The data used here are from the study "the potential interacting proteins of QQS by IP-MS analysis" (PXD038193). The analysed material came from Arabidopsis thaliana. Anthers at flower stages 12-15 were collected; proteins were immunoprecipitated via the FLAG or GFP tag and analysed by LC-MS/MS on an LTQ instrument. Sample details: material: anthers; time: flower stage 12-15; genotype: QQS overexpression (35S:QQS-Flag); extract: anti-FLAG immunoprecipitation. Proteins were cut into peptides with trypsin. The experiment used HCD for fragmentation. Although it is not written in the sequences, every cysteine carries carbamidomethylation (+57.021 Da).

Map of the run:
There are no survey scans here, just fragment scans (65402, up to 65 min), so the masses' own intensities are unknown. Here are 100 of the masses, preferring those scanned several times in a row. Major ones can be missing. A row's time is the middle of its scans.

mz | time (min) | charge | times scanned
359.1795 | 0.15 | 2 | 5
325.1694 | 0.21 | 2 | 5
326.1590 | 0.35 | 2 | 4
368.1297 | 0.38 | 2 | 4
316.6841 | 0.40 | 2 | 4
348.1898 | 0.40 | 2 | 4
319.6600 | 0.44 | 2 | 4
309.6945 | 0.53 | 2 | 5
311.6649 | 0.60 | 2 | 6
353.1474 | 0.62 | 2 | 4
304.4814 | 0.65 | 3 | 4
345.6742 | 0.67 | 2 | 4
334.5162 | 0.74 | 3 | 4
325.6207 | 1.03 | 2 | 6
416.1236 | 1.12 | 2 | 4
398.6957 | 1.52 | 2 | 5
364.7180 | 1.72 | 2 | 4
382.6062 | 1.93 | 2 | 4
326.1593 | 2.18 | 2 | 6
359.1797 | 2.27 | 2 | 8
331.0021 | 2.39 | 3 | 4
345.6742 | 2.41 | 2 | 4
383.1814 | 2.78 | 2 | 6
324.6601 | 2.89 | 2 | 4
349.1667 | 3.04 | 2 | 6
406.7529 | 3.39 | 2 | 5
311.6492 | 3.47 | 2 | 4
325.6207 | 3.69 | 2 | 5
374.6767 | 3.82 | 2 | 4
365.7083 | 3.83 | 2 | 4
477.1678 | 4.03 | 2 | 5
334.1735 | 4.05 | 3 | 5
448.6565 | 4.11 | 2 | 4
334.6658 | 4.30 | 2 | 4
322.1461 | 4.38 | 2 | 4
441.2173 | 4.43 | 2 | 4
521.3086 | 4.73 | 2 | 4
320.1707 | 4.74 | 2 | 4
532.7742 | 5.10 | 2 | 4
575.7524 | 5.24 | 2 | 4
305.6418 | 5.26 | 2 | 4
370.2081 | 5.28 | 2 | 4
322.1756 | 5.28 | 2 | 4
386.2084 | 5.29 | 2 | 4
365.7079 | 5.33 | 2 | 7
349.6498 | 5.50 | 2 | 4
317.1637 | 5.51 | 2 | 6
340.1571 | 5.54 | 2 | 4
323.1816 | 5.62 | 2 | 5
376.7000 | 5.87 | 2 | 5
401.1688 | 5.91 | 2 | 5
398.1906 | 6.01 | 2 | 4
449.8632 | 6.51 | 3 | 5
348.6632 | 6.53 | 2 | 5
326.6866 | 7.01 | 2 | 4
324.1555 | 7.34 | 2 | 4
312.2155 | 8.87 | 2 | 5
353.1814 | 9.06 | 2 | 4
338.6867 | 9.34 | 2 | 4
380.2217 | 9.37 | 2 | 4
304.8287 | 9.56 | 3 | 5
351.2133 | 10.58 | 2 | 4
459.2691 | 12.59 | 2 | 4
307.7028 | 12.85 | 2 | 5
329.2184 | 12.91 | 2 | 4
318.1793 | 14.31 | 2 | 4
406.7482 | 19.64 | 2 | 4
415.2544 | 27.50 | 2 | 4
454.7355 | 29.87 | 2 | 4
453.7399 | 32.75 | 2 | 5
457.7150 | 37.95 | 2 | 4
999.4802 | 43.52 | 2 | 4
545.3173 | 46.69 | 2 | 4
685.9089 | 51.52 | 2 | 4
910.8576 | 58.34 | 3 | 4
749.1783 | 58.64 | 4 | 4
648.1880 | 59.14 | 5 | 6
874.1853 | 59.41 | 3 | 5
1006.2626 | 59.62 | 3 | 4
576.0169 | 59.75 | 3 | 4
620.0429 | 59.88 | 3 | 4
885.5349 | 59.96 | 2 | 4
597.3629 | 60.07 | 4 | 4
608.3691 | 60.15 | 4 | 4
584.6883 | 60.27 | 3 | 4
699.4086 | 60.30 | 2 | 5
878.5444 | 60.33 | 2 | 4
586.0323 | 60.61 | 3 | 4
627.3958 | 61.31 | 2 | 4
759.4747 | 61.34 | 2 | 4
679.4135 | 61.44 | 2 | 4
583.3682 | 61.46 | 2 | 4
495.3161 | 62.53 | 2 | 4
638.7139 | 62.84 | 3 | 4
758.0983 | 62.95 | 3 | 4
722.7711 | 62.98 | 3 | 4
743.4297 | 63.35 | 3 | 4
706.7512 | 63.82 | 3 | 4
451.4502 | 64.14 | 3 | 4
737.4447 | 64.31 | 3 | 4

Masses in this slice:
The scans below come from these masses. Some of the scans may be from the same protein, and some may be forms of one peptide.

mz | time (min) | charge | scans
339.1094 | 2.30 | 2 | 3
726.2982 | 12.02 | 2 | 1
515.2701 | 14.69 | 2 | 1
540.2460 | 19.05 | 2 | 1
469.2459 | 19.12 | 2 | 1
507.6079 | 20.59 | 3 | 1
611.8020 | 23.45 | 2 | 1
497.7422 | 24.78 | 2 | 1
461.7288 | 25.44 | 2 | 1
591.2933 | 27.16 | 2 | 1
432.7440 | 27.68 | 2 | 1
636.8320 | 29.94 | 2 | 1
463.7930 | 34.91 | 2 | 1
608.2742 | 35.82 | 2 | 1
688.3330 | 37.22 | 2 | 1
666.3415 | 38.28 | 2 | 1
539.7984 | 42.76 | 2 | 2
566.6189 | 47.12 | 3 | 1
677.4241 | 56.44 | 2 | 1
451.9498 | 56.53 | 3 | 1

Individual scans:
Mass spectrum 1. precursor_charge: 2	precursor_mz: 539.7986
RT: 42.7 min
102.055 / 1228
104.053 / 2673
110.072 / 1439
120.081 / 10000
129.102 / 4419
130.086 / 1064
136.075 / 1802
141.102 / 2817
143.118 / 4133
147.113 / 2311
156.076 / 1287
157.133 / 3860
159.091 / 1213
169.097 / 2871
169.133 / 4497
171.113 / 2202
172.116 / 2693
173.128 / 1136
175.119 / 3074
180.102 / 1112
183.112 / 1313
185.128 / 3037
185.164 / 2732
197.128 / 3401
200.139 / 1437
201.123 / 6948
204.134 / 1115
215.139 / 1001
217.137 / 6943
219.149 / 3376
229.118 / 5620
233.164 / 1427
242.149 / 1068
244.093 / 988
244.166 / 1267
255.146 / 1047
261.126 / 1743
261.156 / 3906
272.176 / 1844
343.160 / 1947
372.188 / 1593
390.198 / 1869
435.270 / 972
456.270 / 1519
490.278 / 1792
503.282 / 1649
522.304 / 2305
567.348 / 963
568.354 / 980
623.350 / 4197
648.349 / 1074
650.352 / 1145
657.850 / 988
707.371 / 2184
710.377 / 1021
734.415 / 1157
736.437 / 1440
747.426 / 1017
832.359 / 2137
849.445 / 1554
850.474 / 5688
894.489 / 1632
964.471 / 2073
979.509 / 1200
Peaks accounted for:
m/z 102.055: imm(E)
m/z 120.081: imm(F)
m/z 175.119: y1
m/z 201.123: a2
m/z 229.118: b2
m/z 343.160: b3
m/z 435.270: y3
m/z 522.304: y4
m/z 623.350: y5
m/z 736.437: y6
m/z 850.474: y7
Candidate: VENLTSFLR [very high]
From: Protein GET4 (MDC12.19, Q6GKV1)

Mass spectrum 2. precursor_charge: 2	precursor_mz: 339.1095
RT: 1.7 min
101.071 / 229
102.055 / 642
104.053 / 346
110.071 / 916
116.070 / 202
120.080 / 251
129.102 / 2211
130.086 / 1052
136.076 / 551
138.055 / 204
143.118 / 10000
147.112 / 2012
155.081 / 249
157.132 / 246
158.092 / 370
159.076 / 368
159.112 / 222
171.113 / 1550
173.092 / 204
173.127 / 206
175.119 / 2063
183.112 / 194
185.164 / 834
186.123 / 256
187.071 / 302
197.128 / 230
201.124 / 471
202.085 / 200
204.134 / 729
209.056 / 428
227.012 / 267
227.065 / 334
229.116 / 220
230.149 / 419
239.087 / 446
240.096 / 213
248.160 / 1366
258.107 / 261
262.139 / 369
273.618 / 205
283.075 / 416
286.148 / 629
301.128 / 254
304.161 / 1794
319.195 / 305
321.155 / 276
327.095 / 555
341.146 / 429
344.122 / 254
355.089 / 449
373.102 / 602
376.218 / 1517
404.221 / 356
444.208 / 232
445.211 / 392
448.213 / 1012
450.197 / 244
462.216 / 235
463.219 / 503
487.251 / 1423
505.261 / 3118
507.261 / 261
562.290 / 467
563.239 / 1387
Peaks accounted for: none
Candidate: none found

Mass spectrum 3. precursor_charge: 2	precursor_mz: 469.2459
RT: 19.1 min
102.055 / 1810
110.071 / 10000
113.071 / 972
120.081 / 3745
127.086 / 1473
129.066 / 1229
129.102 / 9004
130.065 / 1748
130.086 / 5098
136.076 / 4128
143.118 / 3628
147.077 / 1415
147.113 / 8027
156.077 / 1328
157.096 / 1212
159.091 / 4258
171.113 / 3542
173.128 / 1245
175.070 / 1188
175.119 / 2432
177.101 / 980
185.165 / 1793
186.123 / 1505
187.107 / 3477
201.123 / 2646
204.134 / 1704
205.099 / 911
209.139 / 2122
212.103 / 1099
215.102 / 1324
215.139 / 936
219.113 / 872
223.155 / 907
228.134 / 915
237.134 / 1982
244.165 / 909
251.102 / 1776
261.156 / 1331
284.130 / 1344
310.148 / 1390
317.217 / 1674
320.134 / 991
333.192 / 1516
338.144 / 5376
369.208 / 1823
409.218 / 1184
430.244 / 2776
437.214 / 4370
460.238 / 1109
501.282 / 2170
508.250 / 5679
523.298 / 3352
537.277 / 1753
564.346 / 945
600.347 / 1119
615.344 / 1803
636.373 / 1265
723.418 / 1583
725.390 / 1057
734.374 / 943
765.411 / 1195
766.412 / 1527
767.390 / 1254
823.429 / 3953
Peaks accounted for:
m/z 110.071: imm(H)
m/z 129.102: y1-H2O
m/z 130.086: y1-NH3
m/z 147.113: y1
m/z 159.091: imm(W)
m/z 219.113: b4++
m/z 310.148: a3
m/z 320.134: b3-H2O
m/z 333.192: y2
m/z 338.144: b3
m/z 369.208: y6++
m/z 409.218: a4
m/z 430.244: y3
m/z 437.214: b4
m/z 460.238: precursor-H2O++
m/z 501.282: y4
m/z 508.250: b5
m/z 600.347: y5
Candidate: [Acetyl]-GTHVAPWK [very high]
From: Pyridoxine/pyridoxamine 5'-phosphate oxidase 2 (PPOX2, Q9ZPY1)

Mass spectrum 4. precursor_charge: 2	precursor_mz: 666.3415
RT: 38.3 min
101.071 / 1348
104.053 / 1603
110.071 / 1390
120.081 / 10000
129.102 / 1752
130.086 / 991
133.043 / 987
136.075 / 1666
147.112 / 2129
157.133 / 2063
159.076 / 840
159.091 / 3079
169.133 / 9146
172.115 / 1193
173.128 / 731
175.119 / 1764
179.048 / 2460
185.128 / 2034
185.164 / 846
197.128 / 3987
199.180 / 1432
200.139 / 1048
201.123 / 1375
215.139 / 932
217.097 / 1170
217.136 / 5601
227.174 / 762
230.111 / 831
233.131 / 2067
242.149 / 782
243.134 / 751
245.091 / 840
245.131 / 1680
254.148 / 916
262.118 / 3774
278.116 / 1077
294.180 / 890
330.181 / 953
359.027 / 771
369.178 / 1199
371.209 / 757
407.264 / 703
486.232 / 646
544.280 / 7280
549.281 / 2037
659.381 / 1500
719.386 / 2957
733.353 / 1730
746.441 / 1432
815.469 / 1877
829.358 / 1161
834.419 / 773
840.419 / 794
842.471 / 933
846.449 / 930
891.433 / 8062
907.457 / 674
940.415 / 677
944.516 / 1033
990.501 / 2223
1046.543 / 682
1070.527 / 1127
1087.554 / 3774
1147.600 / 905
Peaks accounted for:
m/z 104.053: imm(M)
m/z 133.043: imm(C(cam))
m/z 175.119: y1
m/z 217.136: a2
m/z 245.131: b2
m/z 254.148: int(PVG)
m/z 369.178: int(PVGD)
m/z 544.280: y10++
m/z 549.281: y4
m/z 719.386: y6
m/z 834.419: y7
m/z 891.433: y8
m/z 990.501: y9
m/z 1070.527: y10-NH3
m/z 1087.554: y10
Candidate: MLPVGDGITICR [very high]
From: Caffeoyl-CoA O-methyltransferase 1 (CCOAOMT1, O49499)

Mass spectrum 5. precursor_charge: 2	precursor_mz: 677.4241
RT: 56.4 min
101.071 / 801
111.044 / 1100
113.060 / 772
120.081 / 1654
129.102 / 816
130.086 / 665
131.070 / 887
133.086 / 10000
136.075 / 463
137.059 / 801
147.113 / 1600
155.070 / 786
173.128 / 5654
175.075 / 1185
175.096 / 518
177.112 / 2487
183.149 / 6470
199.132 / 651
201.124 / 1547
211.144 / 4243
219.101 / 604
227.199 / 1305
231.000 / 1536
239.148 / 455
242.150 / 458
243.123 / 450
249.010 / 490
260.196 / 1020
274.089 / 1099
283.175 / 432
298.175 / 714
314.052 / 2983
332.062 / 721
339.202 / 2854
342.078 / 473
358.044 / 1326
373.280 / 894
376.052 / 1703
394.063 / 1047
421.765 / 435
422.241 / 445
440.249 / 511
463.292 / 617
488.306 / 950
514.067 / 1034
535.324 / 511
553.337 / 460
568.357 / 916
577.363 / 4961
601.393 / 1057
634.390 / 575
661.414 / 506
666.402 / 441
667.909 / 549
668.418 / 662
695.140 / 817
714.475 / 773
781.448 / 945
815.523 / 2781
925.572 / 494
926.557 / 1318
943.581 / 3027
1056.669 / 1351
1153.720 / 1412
Peaks accounted for:
m/z 101.071: imm(Q)
m/z 129.102: y1-H2O
m/z 130.086: y1-NH3
m/z 147.113: y1
m/z 173.128: a2
m/z 201.124: b2
m/z 260.196: y2
m/z 298.175: b3
m/z 339.202: int(PLQ)
m/z 373.280: y3
m/z 440.249: int(PLQT)
m/z 463.292: y8-H2O++
m/z 488.306: y4
m/z 553.337: int(PLQTL)
m/z 568.357: y10-H2O++
m/z 577.363: y10++
m/z 601.393: y5
m/z 668.418: precursor-H2O++
m/z 714.475: y6
m/z 815.523: y7
m/z 925.572: y8-H2O
m/z 926.557: y8-NH3
m/z 943.581: y8
m/z 1056.669: y9
m/z 1153.720: y10
Candidate: SLPLQTLIDILK [very high]
From: Metacaspase-4 (AMC4, O64517) (or a close relative)

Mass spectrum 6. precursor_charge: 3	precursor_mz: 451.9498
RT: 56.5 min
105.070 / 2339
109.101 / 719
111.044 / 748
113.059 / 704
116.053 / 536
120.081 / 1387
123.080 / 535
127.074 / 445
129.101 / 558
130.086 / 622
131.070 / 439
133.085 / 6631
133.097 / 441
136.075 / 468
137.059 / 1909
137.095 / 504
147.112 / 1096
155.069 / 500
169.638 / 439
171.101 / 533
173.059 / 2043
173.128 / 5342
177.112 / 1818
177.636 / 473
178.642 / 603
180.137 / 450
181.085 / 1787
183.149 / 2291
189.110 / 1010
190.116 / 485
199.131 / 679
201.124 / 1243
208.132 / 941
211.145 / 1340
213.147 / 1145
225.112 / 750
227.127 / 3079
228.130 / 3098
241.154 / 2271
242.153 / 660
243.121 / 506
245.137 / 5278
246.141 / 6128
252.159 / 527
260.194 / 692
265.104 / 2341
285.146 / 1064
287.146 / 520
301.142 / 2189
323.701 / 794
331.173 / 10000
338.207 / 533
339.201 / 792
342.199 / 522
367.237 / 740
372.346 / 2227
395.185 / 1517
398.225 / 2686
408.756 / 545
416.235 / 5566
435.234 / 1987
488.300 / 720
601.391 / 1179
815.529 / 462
Same neutral mass as scan 5, in a different charge state and at about the same time. Recurring here: scan 5's b2, y1, y2, y4, y5 and y7.
Peaks accounted for:
m/z 129.101: y1-H2O
m/z 130.086: y1-NH3
m/z 147.112: y1
m/z 173.128: a2
m/z 201.124: b2
m/z 260.194: y2
m/z 488.300: y4
m/z 601.391: y5
m/z 815.529: y7
Candidate: SLPLQTLIDILK [high]
From: Metacaspase-4 (AMC4, O64517) (or a close relative)

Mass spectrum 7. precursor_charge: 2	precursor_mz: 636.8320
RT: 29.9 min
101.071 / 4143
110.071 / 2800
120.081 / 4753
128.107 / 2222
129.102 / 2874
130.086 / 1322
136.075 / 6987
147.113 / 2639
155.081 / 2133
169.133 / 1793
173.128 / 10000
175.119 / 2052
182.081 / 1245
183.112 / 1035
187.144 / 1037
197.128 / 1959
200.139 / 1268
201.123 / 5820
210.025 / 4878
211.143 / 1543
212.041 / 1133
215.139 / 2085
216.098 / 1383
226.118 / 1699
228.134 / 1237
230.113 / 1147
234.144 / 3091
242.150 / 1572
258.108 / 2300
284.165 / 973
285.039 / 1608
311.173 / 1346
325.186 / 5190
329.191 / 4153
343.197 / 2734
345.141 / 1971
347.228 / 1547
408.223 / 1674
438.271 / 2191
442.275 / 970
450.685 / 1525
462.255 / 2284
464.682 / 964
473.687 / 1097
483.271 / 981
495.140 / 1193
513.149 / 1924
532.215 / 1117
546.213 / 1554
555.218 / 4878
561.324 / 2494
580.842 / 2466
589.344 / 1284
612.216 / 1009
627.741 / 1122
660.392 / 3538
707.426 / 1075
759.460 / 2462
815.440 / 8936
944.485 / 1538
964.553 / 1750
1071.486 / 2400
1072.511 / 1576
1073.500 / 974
Peaks accounted for:
m/z 101.071: imm(Q)
m/z 120.081: imm(F)
m/z 173.128: a2
m/z 175.119: y1
m/z 183.112: b2-H2O
m/z 201.123: b2
m/z 311.173: b3-H2O
m/z 329.191: y3
m/z 345.141: int(SQE)
m/z 408.223: y7++
m/z 442.275: y4
m/z 589.344: y5
m/z 815.440: y7
Candidate: LSQEPEFLPGR [very high]
From: Phenylalanine--tRNA ligase beta subunit, cytoplasmic (At1g72550, Q9SGE9)

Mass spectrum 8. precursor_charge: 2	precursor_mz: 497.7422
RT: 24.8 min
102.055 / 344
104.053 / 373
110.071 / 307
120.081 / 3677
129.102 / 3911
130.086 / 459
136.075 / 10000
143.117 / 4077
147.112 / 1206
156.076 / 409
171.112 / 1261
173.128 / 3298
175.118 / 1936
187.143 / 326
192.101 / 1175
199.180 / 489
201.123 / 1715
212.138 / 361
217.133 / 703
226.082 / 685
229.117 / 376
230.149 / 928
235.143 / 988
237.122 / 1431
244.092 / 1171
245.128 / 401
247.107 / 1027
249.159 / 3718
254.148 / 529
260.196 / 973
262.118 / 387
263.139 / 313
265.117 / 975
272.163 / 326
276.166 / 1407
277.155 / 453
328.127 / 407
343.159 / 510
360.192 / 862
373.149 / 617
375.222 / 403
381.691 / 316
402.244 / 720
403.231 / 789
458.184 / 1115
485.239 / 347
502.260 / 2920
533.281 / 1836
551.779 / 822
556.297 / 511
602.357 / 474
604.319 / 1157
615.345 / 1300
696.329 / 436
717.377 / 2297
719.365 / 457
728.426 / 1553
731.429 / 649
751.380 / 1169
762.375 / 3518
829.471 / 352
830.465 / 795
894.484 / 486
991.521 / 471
Peaks accounted for:
m/z 102.055: a1
m/z 104.053: imm(M)
m/z 120.081: imm(F)
m/z 175.118: y1
m/z 226.082: b2-H2O
m/z 244.092: b2
m/z 373.149: b3-H2O
m/z 402.244: y3
m/z 533.281: y4
m/z 604.319: y5
m/z 751.380: y6
Candidate: ENFAMLNR [moderate]
From: Phenylalanine--tRNA ligase beta subunit, cytoplasmic (At1g72550, Q9SGE9), if the peptide is right

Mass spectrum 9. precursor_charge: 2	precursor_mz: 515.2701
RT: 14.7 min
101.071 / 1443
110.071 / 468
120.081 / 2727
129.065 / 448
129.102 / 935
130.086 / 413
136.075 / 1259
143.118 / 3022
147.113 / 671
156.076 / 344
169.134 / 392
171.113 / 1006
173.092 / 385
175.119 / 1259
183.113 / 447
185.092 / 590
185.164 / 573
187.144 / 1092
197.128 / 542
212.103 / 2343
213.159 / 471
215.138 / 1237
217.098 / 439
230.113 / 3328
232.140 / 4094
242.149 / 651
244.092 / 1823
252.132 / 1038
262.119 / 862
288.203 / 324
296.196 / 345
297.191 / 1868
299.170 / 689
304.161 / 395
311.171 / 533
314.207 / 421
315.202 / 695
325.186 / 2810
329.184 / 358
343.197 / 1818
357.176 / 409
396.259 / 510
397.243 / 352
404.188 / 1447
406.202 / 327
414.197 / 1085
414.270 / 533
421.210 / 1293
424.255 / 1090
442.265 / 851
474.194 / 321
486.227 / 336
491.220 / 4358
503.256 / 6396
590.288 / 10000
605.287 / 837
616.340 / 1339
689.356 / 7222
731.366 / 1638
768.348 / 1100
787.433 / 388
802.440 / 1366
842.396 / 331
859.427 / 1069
Peaks accounted for:
m/z 101.071: imm(Q)
m/z 143.118: a2
m/z 171.113: b2
m/z 175.119: y1
m/z 252.132: y5++
m/z 299.170: b3
m/z 357.176: int(IQD)
m/z 406.202: y4
m/z 414.197: b4
m/z 421.210: y8-H2O++
m/z 486.227: y5-NH3
m/z 503.256: y5
m/z 616.340: y6
m/z 731.366: y7
m/z 842.396: y8-NH3
m/z 859.427: y8
Candidate: GIQDIPSGSR [very high]
From: Uncharacterized protein F15D2.27 (F15D2.27, Q9C7R5)

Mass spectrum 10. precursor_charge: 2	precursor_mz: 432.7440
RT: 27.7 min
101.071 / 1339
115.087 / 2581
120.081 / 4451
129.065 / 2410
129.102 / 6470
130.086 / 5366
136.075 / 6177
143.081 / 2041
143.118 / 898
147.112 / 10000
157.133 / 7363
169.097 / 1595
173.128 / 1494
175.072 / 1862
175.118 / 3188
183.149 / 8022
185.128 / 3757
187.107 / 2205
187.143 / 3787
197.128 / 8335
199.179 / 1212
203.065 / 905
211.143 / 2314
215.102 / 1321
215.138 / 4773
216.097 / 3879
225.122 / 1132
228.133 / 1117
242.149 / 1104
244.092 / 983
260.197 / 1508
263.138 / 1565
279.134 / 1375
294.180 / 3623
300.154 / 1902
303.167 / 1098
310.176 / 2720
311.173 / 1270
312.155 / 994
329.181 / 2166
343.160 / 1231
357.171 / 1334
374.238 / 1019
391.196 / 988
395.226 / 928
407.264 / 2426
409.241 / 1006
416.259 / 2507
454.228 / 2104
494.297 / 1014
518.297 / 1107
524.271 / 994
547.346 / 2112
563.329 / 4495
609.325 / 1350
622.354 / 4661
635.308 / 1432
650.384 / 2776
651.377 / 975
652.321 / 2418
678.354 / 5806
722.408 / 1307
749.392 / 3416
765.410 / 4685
Peaks accounted for:
m/z 129.102: y1-H2O
m/z 130.086: y1-NH3
m/z 136.075: imm(Y)
m/z 147.112: y1
m/z 187.107: a2
m/z 215.102: b2
m/z 260.197: y2
m/z 374.238: y3
m/z 391.196: int(YLN)
m/z 650.384: y5
m/z 765.410: y6
Candidate: VDYLNLK [moderate]
From: Pyridoxine/pyridoxamine 5'-phosphate oxidase 2 (PPOX2, Q9ZPY1), if the peptide is right

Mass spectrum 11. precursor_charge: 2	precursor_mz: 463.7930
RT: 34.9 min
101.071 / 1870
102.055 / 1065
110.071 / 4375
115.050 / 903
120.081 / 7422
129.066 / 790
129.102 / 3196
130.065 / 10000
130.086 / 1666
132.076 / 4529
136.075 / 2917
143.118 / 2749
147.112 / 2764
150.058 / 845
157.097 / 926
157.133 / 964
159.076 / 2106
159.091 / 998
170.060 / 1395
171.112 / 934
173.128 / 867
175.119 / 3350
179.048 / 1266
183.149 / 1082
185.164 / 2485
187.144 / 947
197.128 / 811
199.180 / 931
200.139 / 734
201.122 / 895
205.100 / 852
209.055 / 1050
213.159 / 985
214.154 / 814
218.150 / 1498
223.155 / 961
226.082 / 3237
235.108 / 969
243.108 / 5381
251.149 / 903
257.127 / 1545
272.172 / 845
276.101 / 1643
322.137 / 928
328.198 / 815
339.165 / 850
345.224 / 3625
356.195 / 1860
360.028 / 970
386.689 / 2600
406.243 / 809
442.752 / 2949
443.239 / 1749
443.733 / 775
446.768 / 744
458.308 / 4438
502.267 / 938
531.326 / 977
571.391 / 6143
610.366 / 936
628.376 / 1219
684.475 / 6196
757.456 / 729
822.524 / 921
Peaks accounted for:
m/z 101.071: imm(Q)
m/z 175.119: y1
m/z 226.082: b2-NH3
m/z 243.108: b2
m/z 328.198: a3
m/z 339.165: b3-NH3
m/z 345.224: y3
m/z 356.195: b3
m/z 458.308: y4
m/z 571.391: y5
m/z 684.475: y6
Candidate: NQLLLGIR [very high]
From: Auxin response factor 6 (ARF6, Q9ZTX8)

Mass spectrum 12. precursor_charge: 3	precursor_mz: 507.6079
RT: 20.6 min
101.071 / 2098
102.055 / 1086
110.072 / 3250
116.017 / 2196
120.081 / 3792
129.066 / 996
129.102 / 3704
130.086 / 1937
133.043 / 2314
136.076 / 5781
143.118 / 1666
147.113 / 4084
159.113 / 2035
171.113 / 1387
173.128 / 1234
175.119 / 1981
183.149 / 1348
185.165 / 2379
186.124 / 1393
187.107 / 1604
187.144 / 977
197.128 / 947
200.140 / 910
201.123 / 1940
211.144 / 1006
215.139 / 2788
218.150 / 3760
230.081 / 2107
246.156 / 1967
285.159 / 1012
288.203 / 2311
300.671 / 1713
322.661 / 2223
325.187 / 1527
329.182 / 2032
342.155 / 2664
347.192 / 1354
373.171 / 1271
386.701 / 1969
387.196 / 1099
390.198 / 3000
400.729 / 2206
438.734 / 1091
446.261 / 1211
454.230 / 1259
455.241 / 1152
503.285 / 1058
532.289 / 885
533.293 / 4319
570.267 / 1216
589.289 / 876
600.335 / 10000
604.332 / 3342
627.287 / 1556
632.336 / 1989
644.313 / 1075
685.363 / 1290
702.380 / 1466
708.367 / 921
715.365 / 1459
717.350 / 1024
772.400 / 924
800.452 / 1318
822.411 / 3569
Peaks accounted for:
m/z 102.055: imm(E)
m/z 110.072: imm(H)
m/z 129.102: y1-H2O
m/z 130.086: y1-NH3
m/z 147.113: y1
m/z 187.144: a2
m/z 197.128: b2-H2O
m/z 215.139: b2
m/z 300.671: y5++
m/z 325.187: int(PIN)
m/z 373.171: y3-NH3
m/z 390.198: y3
m/z 454.230: int(PINE)
m/z 455.241: y8-H2O++
m/z 503.285: y4
m/z 600.335: y5
m/z 708.367: b6
m/z 822.411: b7
Candidate: LTIHENNVPINEK [very high]
From: Phenylalanine--tRNA ligase beta subunit, cytoplasmic (At1g72550, Q9SGE9)

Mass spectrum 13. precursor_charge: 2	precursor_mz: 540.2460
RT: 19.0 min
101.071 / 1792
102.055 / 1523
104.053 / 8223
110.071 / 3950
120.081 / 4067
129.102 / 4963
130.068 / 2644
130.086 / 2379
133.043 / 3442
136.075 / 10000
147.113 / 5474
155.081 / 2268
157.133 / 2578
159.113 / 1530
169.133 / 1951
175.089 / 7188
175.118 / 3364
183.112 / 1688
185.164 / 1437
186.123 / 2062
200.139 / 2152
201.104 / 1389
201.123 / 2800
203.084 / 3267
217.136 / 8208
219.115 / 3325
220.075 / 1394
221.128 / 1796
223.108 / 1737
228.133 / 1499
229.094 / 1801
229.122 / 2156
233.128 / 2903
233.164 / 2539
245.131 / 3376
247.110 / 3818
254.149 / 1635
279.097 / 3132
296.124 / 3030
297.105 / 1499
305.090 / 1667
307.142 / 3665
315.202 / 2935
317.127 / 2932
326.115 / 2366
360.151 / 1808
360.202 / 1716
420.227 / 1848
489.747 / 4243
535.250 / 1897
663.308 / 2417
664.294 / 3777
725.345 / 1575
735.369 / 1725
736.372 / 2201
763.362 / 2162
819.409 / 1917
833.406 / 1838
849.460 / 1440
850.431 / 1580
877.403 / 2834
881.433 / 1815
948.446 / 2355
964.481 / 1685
Peaks accounted for:
m/z 102.055: imm(E)
m/z 104.053: imm(M)
m/z 129.102: y1-H2O
m/z 130.086: y1-NH3
m/z 133.043: imm(C(cam))
m/z 147.113: y1
m/z 175.089: a2
m/z 203.084: b2
m/z 307.142: y2
m/z 317.127: b3
m/z 420.227: y3
m/z 535.250: y4
m/z 664.294: y5
m/z 763.362: y6
m/z 877.403: y7
m/z 948.446: y8
Candidate: MANVEDLCK [very high]
From: Probable nucleolar protein 5-2 (NOP5-2, Q9MAB3)

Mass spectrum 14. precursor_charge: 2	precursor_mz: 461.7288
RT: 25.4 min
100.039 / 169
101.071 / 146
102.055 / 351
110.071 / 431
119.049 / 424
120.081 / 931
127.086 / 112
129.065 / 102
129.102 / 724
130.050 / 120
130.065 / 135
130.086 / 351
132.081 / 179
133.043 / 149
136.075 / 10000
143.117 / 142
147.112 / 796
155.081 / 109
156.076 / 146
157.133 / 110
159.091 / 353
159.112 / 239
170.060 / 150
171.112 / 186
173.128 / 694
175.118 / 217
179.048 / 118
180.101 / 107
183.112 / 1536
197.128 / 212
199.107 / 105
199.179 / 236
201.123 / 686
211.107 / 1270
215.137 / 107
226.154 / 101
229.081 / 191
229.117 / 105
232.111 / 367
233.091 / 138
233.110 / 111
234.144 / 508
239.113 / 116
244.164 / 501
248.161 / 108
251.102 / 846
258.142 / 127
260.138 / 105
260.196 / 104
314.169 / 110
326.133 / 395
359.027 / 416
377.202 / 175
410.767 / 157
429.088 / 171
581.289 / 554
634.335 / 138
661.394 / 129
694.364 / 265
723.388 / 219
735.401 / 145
Peaks accounted for:
m/z 100.039: b1
m/z 102.055: imm(E)
m/z 120.081: imm(F)
m/z 129.102: y1-H2O
m/z 130.086: y1-NH3
m/z 147.112: y1
m/z 229.081: b2
m/z 258.142: y2-H2O
m/z 314.169: a3
m/z 377.202: y3
m/z 581.289: y5
Candidate: [Acetyl]-GEIGFTEK [high]
From: Anaerobic nitrite reductase AHB2 (AHB2, O24521)

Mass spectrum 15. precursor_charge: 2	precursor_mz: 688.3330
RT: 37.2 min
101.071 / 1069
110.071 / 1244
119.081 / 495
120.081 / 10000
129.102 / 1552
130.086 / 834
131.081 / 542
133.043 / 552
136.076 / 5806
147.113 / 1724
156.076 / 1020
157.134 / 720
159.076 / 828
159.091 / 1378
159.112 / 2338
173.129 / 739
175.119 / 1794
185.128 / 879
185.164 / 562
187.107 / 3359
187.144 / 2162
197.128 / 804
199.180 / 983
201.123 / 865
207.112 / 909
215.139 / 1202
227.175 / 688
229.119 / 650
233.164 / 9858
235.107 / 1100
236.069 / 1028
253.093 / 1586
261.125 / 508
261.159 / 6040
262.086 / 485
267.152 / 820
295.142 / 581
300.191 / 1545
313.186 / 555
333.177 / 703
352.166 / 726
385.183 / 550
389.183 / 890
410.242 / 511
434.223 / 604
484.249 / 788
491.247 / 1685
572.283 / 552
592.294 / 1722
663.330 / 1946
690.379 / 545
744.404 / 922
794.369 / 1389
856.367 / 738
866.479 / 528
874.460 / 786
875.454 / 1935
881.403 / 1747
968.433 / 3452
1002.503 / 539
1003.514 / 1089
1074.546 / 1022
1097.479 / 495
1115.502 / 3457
Peaks accounted for:
m/z 120.081: imm(F)
m/z 129.102: y1-H2O
m/z 130.086: y1-NH3
m/z 131.081: int(TG-CO)
m/z 147.113: y1
m/z 159.076: int(TG)
m/z 207.112: int(FS-CO)
m/z 233.164: a2
m/z 235.107: int(FS)
m/z 261.159: b2
m/z 295.142: int(FF)
m/z 333.177: y3
m/z 434.223: y4
m/z 491.247: y5
m/z 592.294: y6
m/z 663.330: y7
m/z 794.369: y8
m/z 881.403: y9
m/z 968.433: y10
m/z 1115.502: y11
Candidate: LFFSSMATGTGEK [very high]
From: Pyridoxine/pyridoxamine 5'-phosphate oxidase 2 (PPOX2, Q9ZPY1)

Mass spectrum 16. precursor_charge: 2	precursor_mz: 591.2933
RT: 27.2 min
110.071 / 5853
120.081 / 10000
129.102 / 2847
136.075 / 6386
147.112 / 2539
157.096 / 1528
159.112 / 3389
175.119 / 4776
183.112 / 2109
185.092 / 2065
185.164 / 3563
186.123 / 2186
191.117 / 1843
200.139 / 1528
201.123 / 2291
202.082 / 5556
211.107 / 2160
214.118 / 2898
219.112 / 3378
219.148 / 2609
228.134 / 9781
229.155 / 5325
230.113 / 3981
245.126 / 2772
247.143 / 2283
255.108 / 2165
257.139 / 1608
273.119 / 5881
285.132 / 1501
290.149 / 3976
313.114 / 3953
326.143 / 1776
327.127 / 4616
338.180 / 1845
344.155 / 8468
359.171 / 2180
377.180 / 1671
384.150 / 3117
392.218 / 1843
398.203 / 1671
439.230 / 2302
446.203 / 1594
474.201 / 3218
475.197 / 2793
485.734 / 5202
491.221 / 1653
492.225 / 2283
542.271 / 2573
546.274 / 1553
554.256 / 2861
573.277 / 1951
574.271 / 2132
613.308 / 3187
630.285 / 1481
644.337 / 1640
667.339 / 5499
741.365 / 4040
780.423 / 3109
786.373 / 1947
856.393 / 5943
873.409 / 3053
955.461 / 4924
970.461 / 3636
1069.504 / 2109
Peaks accounted for:
m/z 136.075: imm(Y)
m/z 175.119: y1
m/z 313.114: b3-H2O
m/z 384.150: b4-H2O
m/z 439.230: y3
m/z 554.256: y4
m/z 667.339: y5
m/z 780.423: y6
Candidate: ESNALLDYTR [very high]
From: AUGMIN subunit 1 (AUG1, F4IK01)

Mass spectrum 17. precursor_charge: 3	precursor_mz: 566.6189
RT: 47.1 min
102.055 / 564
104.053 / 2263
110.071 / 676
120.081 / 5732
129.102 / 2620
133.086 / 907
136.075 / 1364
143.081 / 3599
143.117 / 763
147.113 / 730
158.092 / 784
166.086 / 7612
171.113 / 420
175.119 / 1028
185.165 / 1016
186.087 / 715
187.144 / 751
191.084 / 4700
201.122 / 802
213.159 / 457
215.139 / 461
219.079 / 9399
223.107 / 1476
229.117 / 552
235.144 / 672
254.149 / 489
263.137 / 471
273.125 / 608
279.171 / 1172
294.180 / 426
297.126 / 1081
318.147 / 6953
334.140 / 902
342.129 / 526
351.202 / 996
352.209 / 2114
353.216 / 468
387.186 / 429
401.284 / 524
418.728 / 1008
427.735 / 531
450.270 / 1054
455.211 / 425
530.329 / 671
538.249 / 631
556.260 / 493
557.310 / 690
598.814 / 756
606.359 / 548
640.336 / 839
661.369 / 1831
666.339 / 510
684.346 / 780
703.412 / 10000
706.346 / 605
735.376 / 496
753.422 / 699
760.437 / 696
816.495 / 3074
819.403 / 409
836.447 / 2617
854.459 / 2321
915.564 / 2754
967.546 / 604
Peaks accounted for:
m/z 102.055: imm(E)
m/z 104.053: imm(M)
m/z 110.071: imm(H)
m/z 158.092: y1-NH3
m/z 175.119: y1
m/z 201.122: a2
m/z 229.117: b2
m/z 401.284: y3
m/z 530.329: y4
m/z 598.814: y10++
m/z 661.369: y5
m/z 735.376: y12++
m/z 760.437: y6
Candidate: IDCIHNNAVMELLR [high]
From: Probable nucleolar protein 5-2 (NOP5-2, Q9MAB3)

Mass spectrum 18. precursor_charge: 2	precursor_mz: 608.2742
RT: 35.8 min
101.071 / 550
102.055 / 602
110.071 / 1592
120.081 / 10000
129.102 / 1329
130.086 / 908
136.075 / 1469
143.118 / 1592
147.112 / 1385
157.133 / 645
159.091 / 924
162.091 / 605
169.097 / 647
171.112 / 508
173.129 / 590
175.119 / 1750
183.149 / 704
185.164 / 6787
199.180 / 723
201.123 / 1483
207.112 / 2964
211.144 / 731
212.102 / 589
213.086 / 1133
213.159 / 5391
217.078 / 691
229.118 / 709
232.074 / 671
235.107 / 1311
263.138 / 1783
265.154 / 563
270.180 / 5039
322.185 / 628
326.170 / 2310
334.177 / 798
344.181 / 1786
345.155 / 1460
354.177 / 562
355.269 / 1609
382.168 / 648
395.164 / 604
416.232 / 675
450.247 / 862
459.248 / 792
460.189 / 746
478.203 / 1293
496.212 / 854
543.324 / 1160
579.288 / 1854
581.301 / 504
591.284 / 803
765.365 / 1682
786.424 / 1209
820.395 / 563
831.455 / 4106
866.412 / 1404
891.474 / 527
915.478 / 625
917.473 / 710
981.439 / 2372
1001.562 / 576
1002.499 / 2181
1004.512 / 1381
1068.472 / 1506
Peaks accounted for:
m/z 101.071: imm(Q)
m/z 102.055: imm(E)
m/z 120.081: imm(F)
m/z 159.091: imm(W)
m/z 175.119: y1
m/z 207.112: a2
m/z 235.107: b2
m/z 322.185: y2
m/z 450.247: y3
m/z 579.288: y4
m/z 765.365: y5
m/z 866.412: y6
m/z 981.439: y7
m/z 1068.472: y8
Candidate: FSDTWEQFR [very high]
From: Pyridoxine/pyridoxamine 5'-phosphate oxidase 2 (PPOX2, Q9ZPY1)

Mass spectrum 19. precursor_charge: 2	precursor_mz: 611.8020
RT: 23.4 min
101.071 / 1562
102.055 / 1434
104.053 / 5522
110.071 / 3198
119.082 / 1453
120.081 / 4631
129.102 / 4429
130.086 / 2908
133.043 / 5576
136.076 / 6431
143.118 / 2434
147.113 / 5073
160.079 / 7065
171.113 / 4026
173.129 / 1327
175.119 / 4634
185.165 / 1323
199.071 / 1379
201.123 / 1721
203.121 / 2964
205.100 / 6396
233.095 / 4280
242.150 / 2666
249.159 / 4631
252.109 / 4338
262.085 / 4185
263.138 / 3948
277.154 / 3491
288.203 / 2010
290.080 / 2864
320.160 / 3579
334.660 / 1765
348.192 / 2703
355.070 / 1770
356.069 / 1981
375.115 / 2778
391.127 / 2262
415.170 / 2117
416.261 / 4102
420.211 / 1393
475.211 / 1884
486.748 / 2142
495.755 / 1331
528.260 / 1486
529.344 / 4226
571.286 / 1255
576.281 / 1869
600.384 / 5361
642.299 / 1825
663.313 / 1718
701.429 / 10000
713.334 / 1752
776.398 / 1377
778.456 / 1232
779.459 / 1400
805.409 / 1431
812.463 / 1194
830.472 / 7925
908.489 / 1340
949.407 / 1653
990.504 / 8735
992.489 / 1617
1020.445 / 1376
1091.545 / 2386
Peaks accounted for:
m/z 101.071: imm(Q)
m/z 102.055: imm(E)
m/z 104.053: imm(M)
m/z 133.043: imm(C(cam))
m/z 175.119: y1
m/z 205.100: a2
m/z 233.095: b2
m/z 288.203: y2
m/z 375.115: b3-H2O
m/z 391.127: int(TCE)
m/z 416.261: y3
m/z 486.748: y8-H2O++
m/z 495.755: y8++
m/z 529.344: y4
m/z 600.384: y5
m/z 701.429: y6
m/z 812.463: y7-H2O
m/z 830.472: y7
m/z 990.504: y8
m/z 1091.545: y9
Candidate: MTCETAIQLR [very high]
From: Anaerobic nitrite reductase AHB2 (AHB2, O24521)

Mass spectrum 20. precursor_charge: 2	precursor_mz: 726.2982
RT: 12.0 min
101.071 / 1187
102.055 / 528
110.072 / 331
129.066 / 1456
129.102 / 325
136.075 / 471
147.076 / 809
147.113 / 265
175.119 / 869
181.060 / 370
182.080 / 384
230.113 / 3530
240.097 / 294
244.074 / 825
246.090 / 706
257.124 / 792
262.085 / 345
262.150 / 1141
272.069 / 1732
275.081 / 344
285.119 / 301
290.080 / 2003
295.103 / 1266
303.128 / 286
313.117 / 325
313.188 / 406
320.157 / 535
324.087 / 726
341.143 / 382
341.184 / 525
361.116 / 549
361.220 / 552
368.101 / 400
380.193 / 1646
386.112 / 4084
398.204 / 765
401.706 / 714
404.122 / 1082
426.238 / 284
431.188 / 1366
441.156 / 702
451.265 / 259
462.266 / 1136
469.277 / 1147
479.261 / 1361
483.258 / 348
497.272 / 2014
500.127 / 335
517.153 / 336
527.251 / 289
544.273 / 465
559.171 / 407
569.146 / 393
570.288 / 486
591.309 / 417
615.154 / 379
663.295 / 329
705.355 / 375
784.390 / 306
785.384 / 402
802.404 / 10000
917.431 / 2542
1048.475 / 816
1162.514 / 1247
Peaks accounted for:
m/z 102.055: a1
m/z 175.119: y1
m/z 246.090: int(NM)
m/z 262.085: a2
m/z 262.150: y2
m/z 272.069: b2-H2O
m/z 275.081: int(CN)
m/z 290.080: b2
m/z 341.143: int(PNE)
m/z 361.116: int(NMD)
m/z 361.220: y3
m/z 386.112: b3-H2O
m/z 401.706: y7++
m/z 404.122: b3
m/z 462.266: y4
m/z 517.153: b4-H2O
m/z 591.309: y5
m/z 705.355: y6
m/z 784.390: y7-H2O
m/z 785.384: y7-NH3
m/z 802.404: y7
m/z 917.431: y8
m/z 1048.475: y9
m/z 1162.514: y10
Candidate: ECNMDPNETVSR [very high]
From: Uncharacterized protein F15D2.27 (F15D2.27, Q9C7R5)

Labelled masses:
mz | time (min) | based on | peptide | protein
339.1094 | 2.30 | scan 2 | no label | -
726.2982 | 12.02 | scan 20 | ECNMDPNETVSR | F15D2.27
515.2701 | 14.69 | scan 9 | GIQDIPSGSR | F15D2.27
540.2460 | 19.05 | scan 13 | MANVEDLCK | NOP5-2
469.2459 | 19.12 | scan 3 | [Acetyl]-GTHVAPWK | PPOX2
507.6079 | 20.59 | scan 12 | LTIHENNVPINEK | At1g72550
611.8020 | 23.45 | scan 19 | MTCETAIQLR | AHB2
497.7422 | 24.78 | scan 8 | ENFAMLNR (uncertain) | At1g72550, if the peptide is right
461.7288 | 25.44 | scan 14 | [Acetyl]-GEIGFTEK | AHB2
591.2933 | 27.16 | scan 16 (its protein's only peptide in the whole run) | ESNALLDYTR | AUG1 (rests on one peptide)
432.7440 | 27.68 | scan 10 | VDYLNLK (uncertain) | PPOX2, if the peptide is right
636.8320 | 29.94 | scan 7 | LSQEPEFLPGR | At1g72550
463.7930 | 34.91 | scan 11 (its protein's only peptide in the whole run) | NQLLLGIR | ARF6 (rests on one peptide)
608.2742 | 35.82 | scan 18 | FSDTWEQFR | PPOX2
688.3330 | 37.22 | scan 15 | LFFSSMATGTGEK | PPOX2
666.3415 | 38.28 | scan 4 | MLPVGDGITICR | CCOAOMT1
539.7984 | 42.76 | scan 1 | VENLTSFLR | MDC12.19
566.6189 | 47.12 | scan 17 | IDCIHNNAVMELLR | NOP5-2
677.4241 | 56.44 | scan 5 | SLPLQTLIDILK | AMC4 (or a close relative)
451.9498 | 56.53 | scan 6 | SLPLQTLIDILK | AMC4 (or a close relative)

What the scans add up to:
- Scans 3, 15 and 18: 3 peptides of Pyridoxine/pyridoxamine 5'-phosphate oxidase 2 (PPOX2, Q9ZPY1). These scans cover residues 2-9, 82-90 and 177-189 of its 198 residues. Scan 10 may belong here too.
- Scans 7 and 12: 2 peptides of Phenylalanine--tRNA ligase beta subunit, cytoplasmic (At1g72550, Q9SGE9). These scans cover residues 527-539 and 546-556 of its 598 residues. Scan 8 may belong here too.
- Scans 9 and 20: 2 peptides of Uncharacterized protein F15D2.27 (F15D2.27, Q9C7R5). These scans cover residues 13-22 and 45-56 of its 858 residues.
- Scans 13 and 17: 2 peptides of Probable nucleolar protein 5-2 (NOP5-2, Q9MAB3). These scans cover residues 23-31 and 103-116 of its 533 residues.
- Scans 14 and 19: 2 peptides of Anaerobic nitrite reductase AHB2 (AHB2, O24521). These scans cover residues 2-9 and 73-82 of its 158 residues.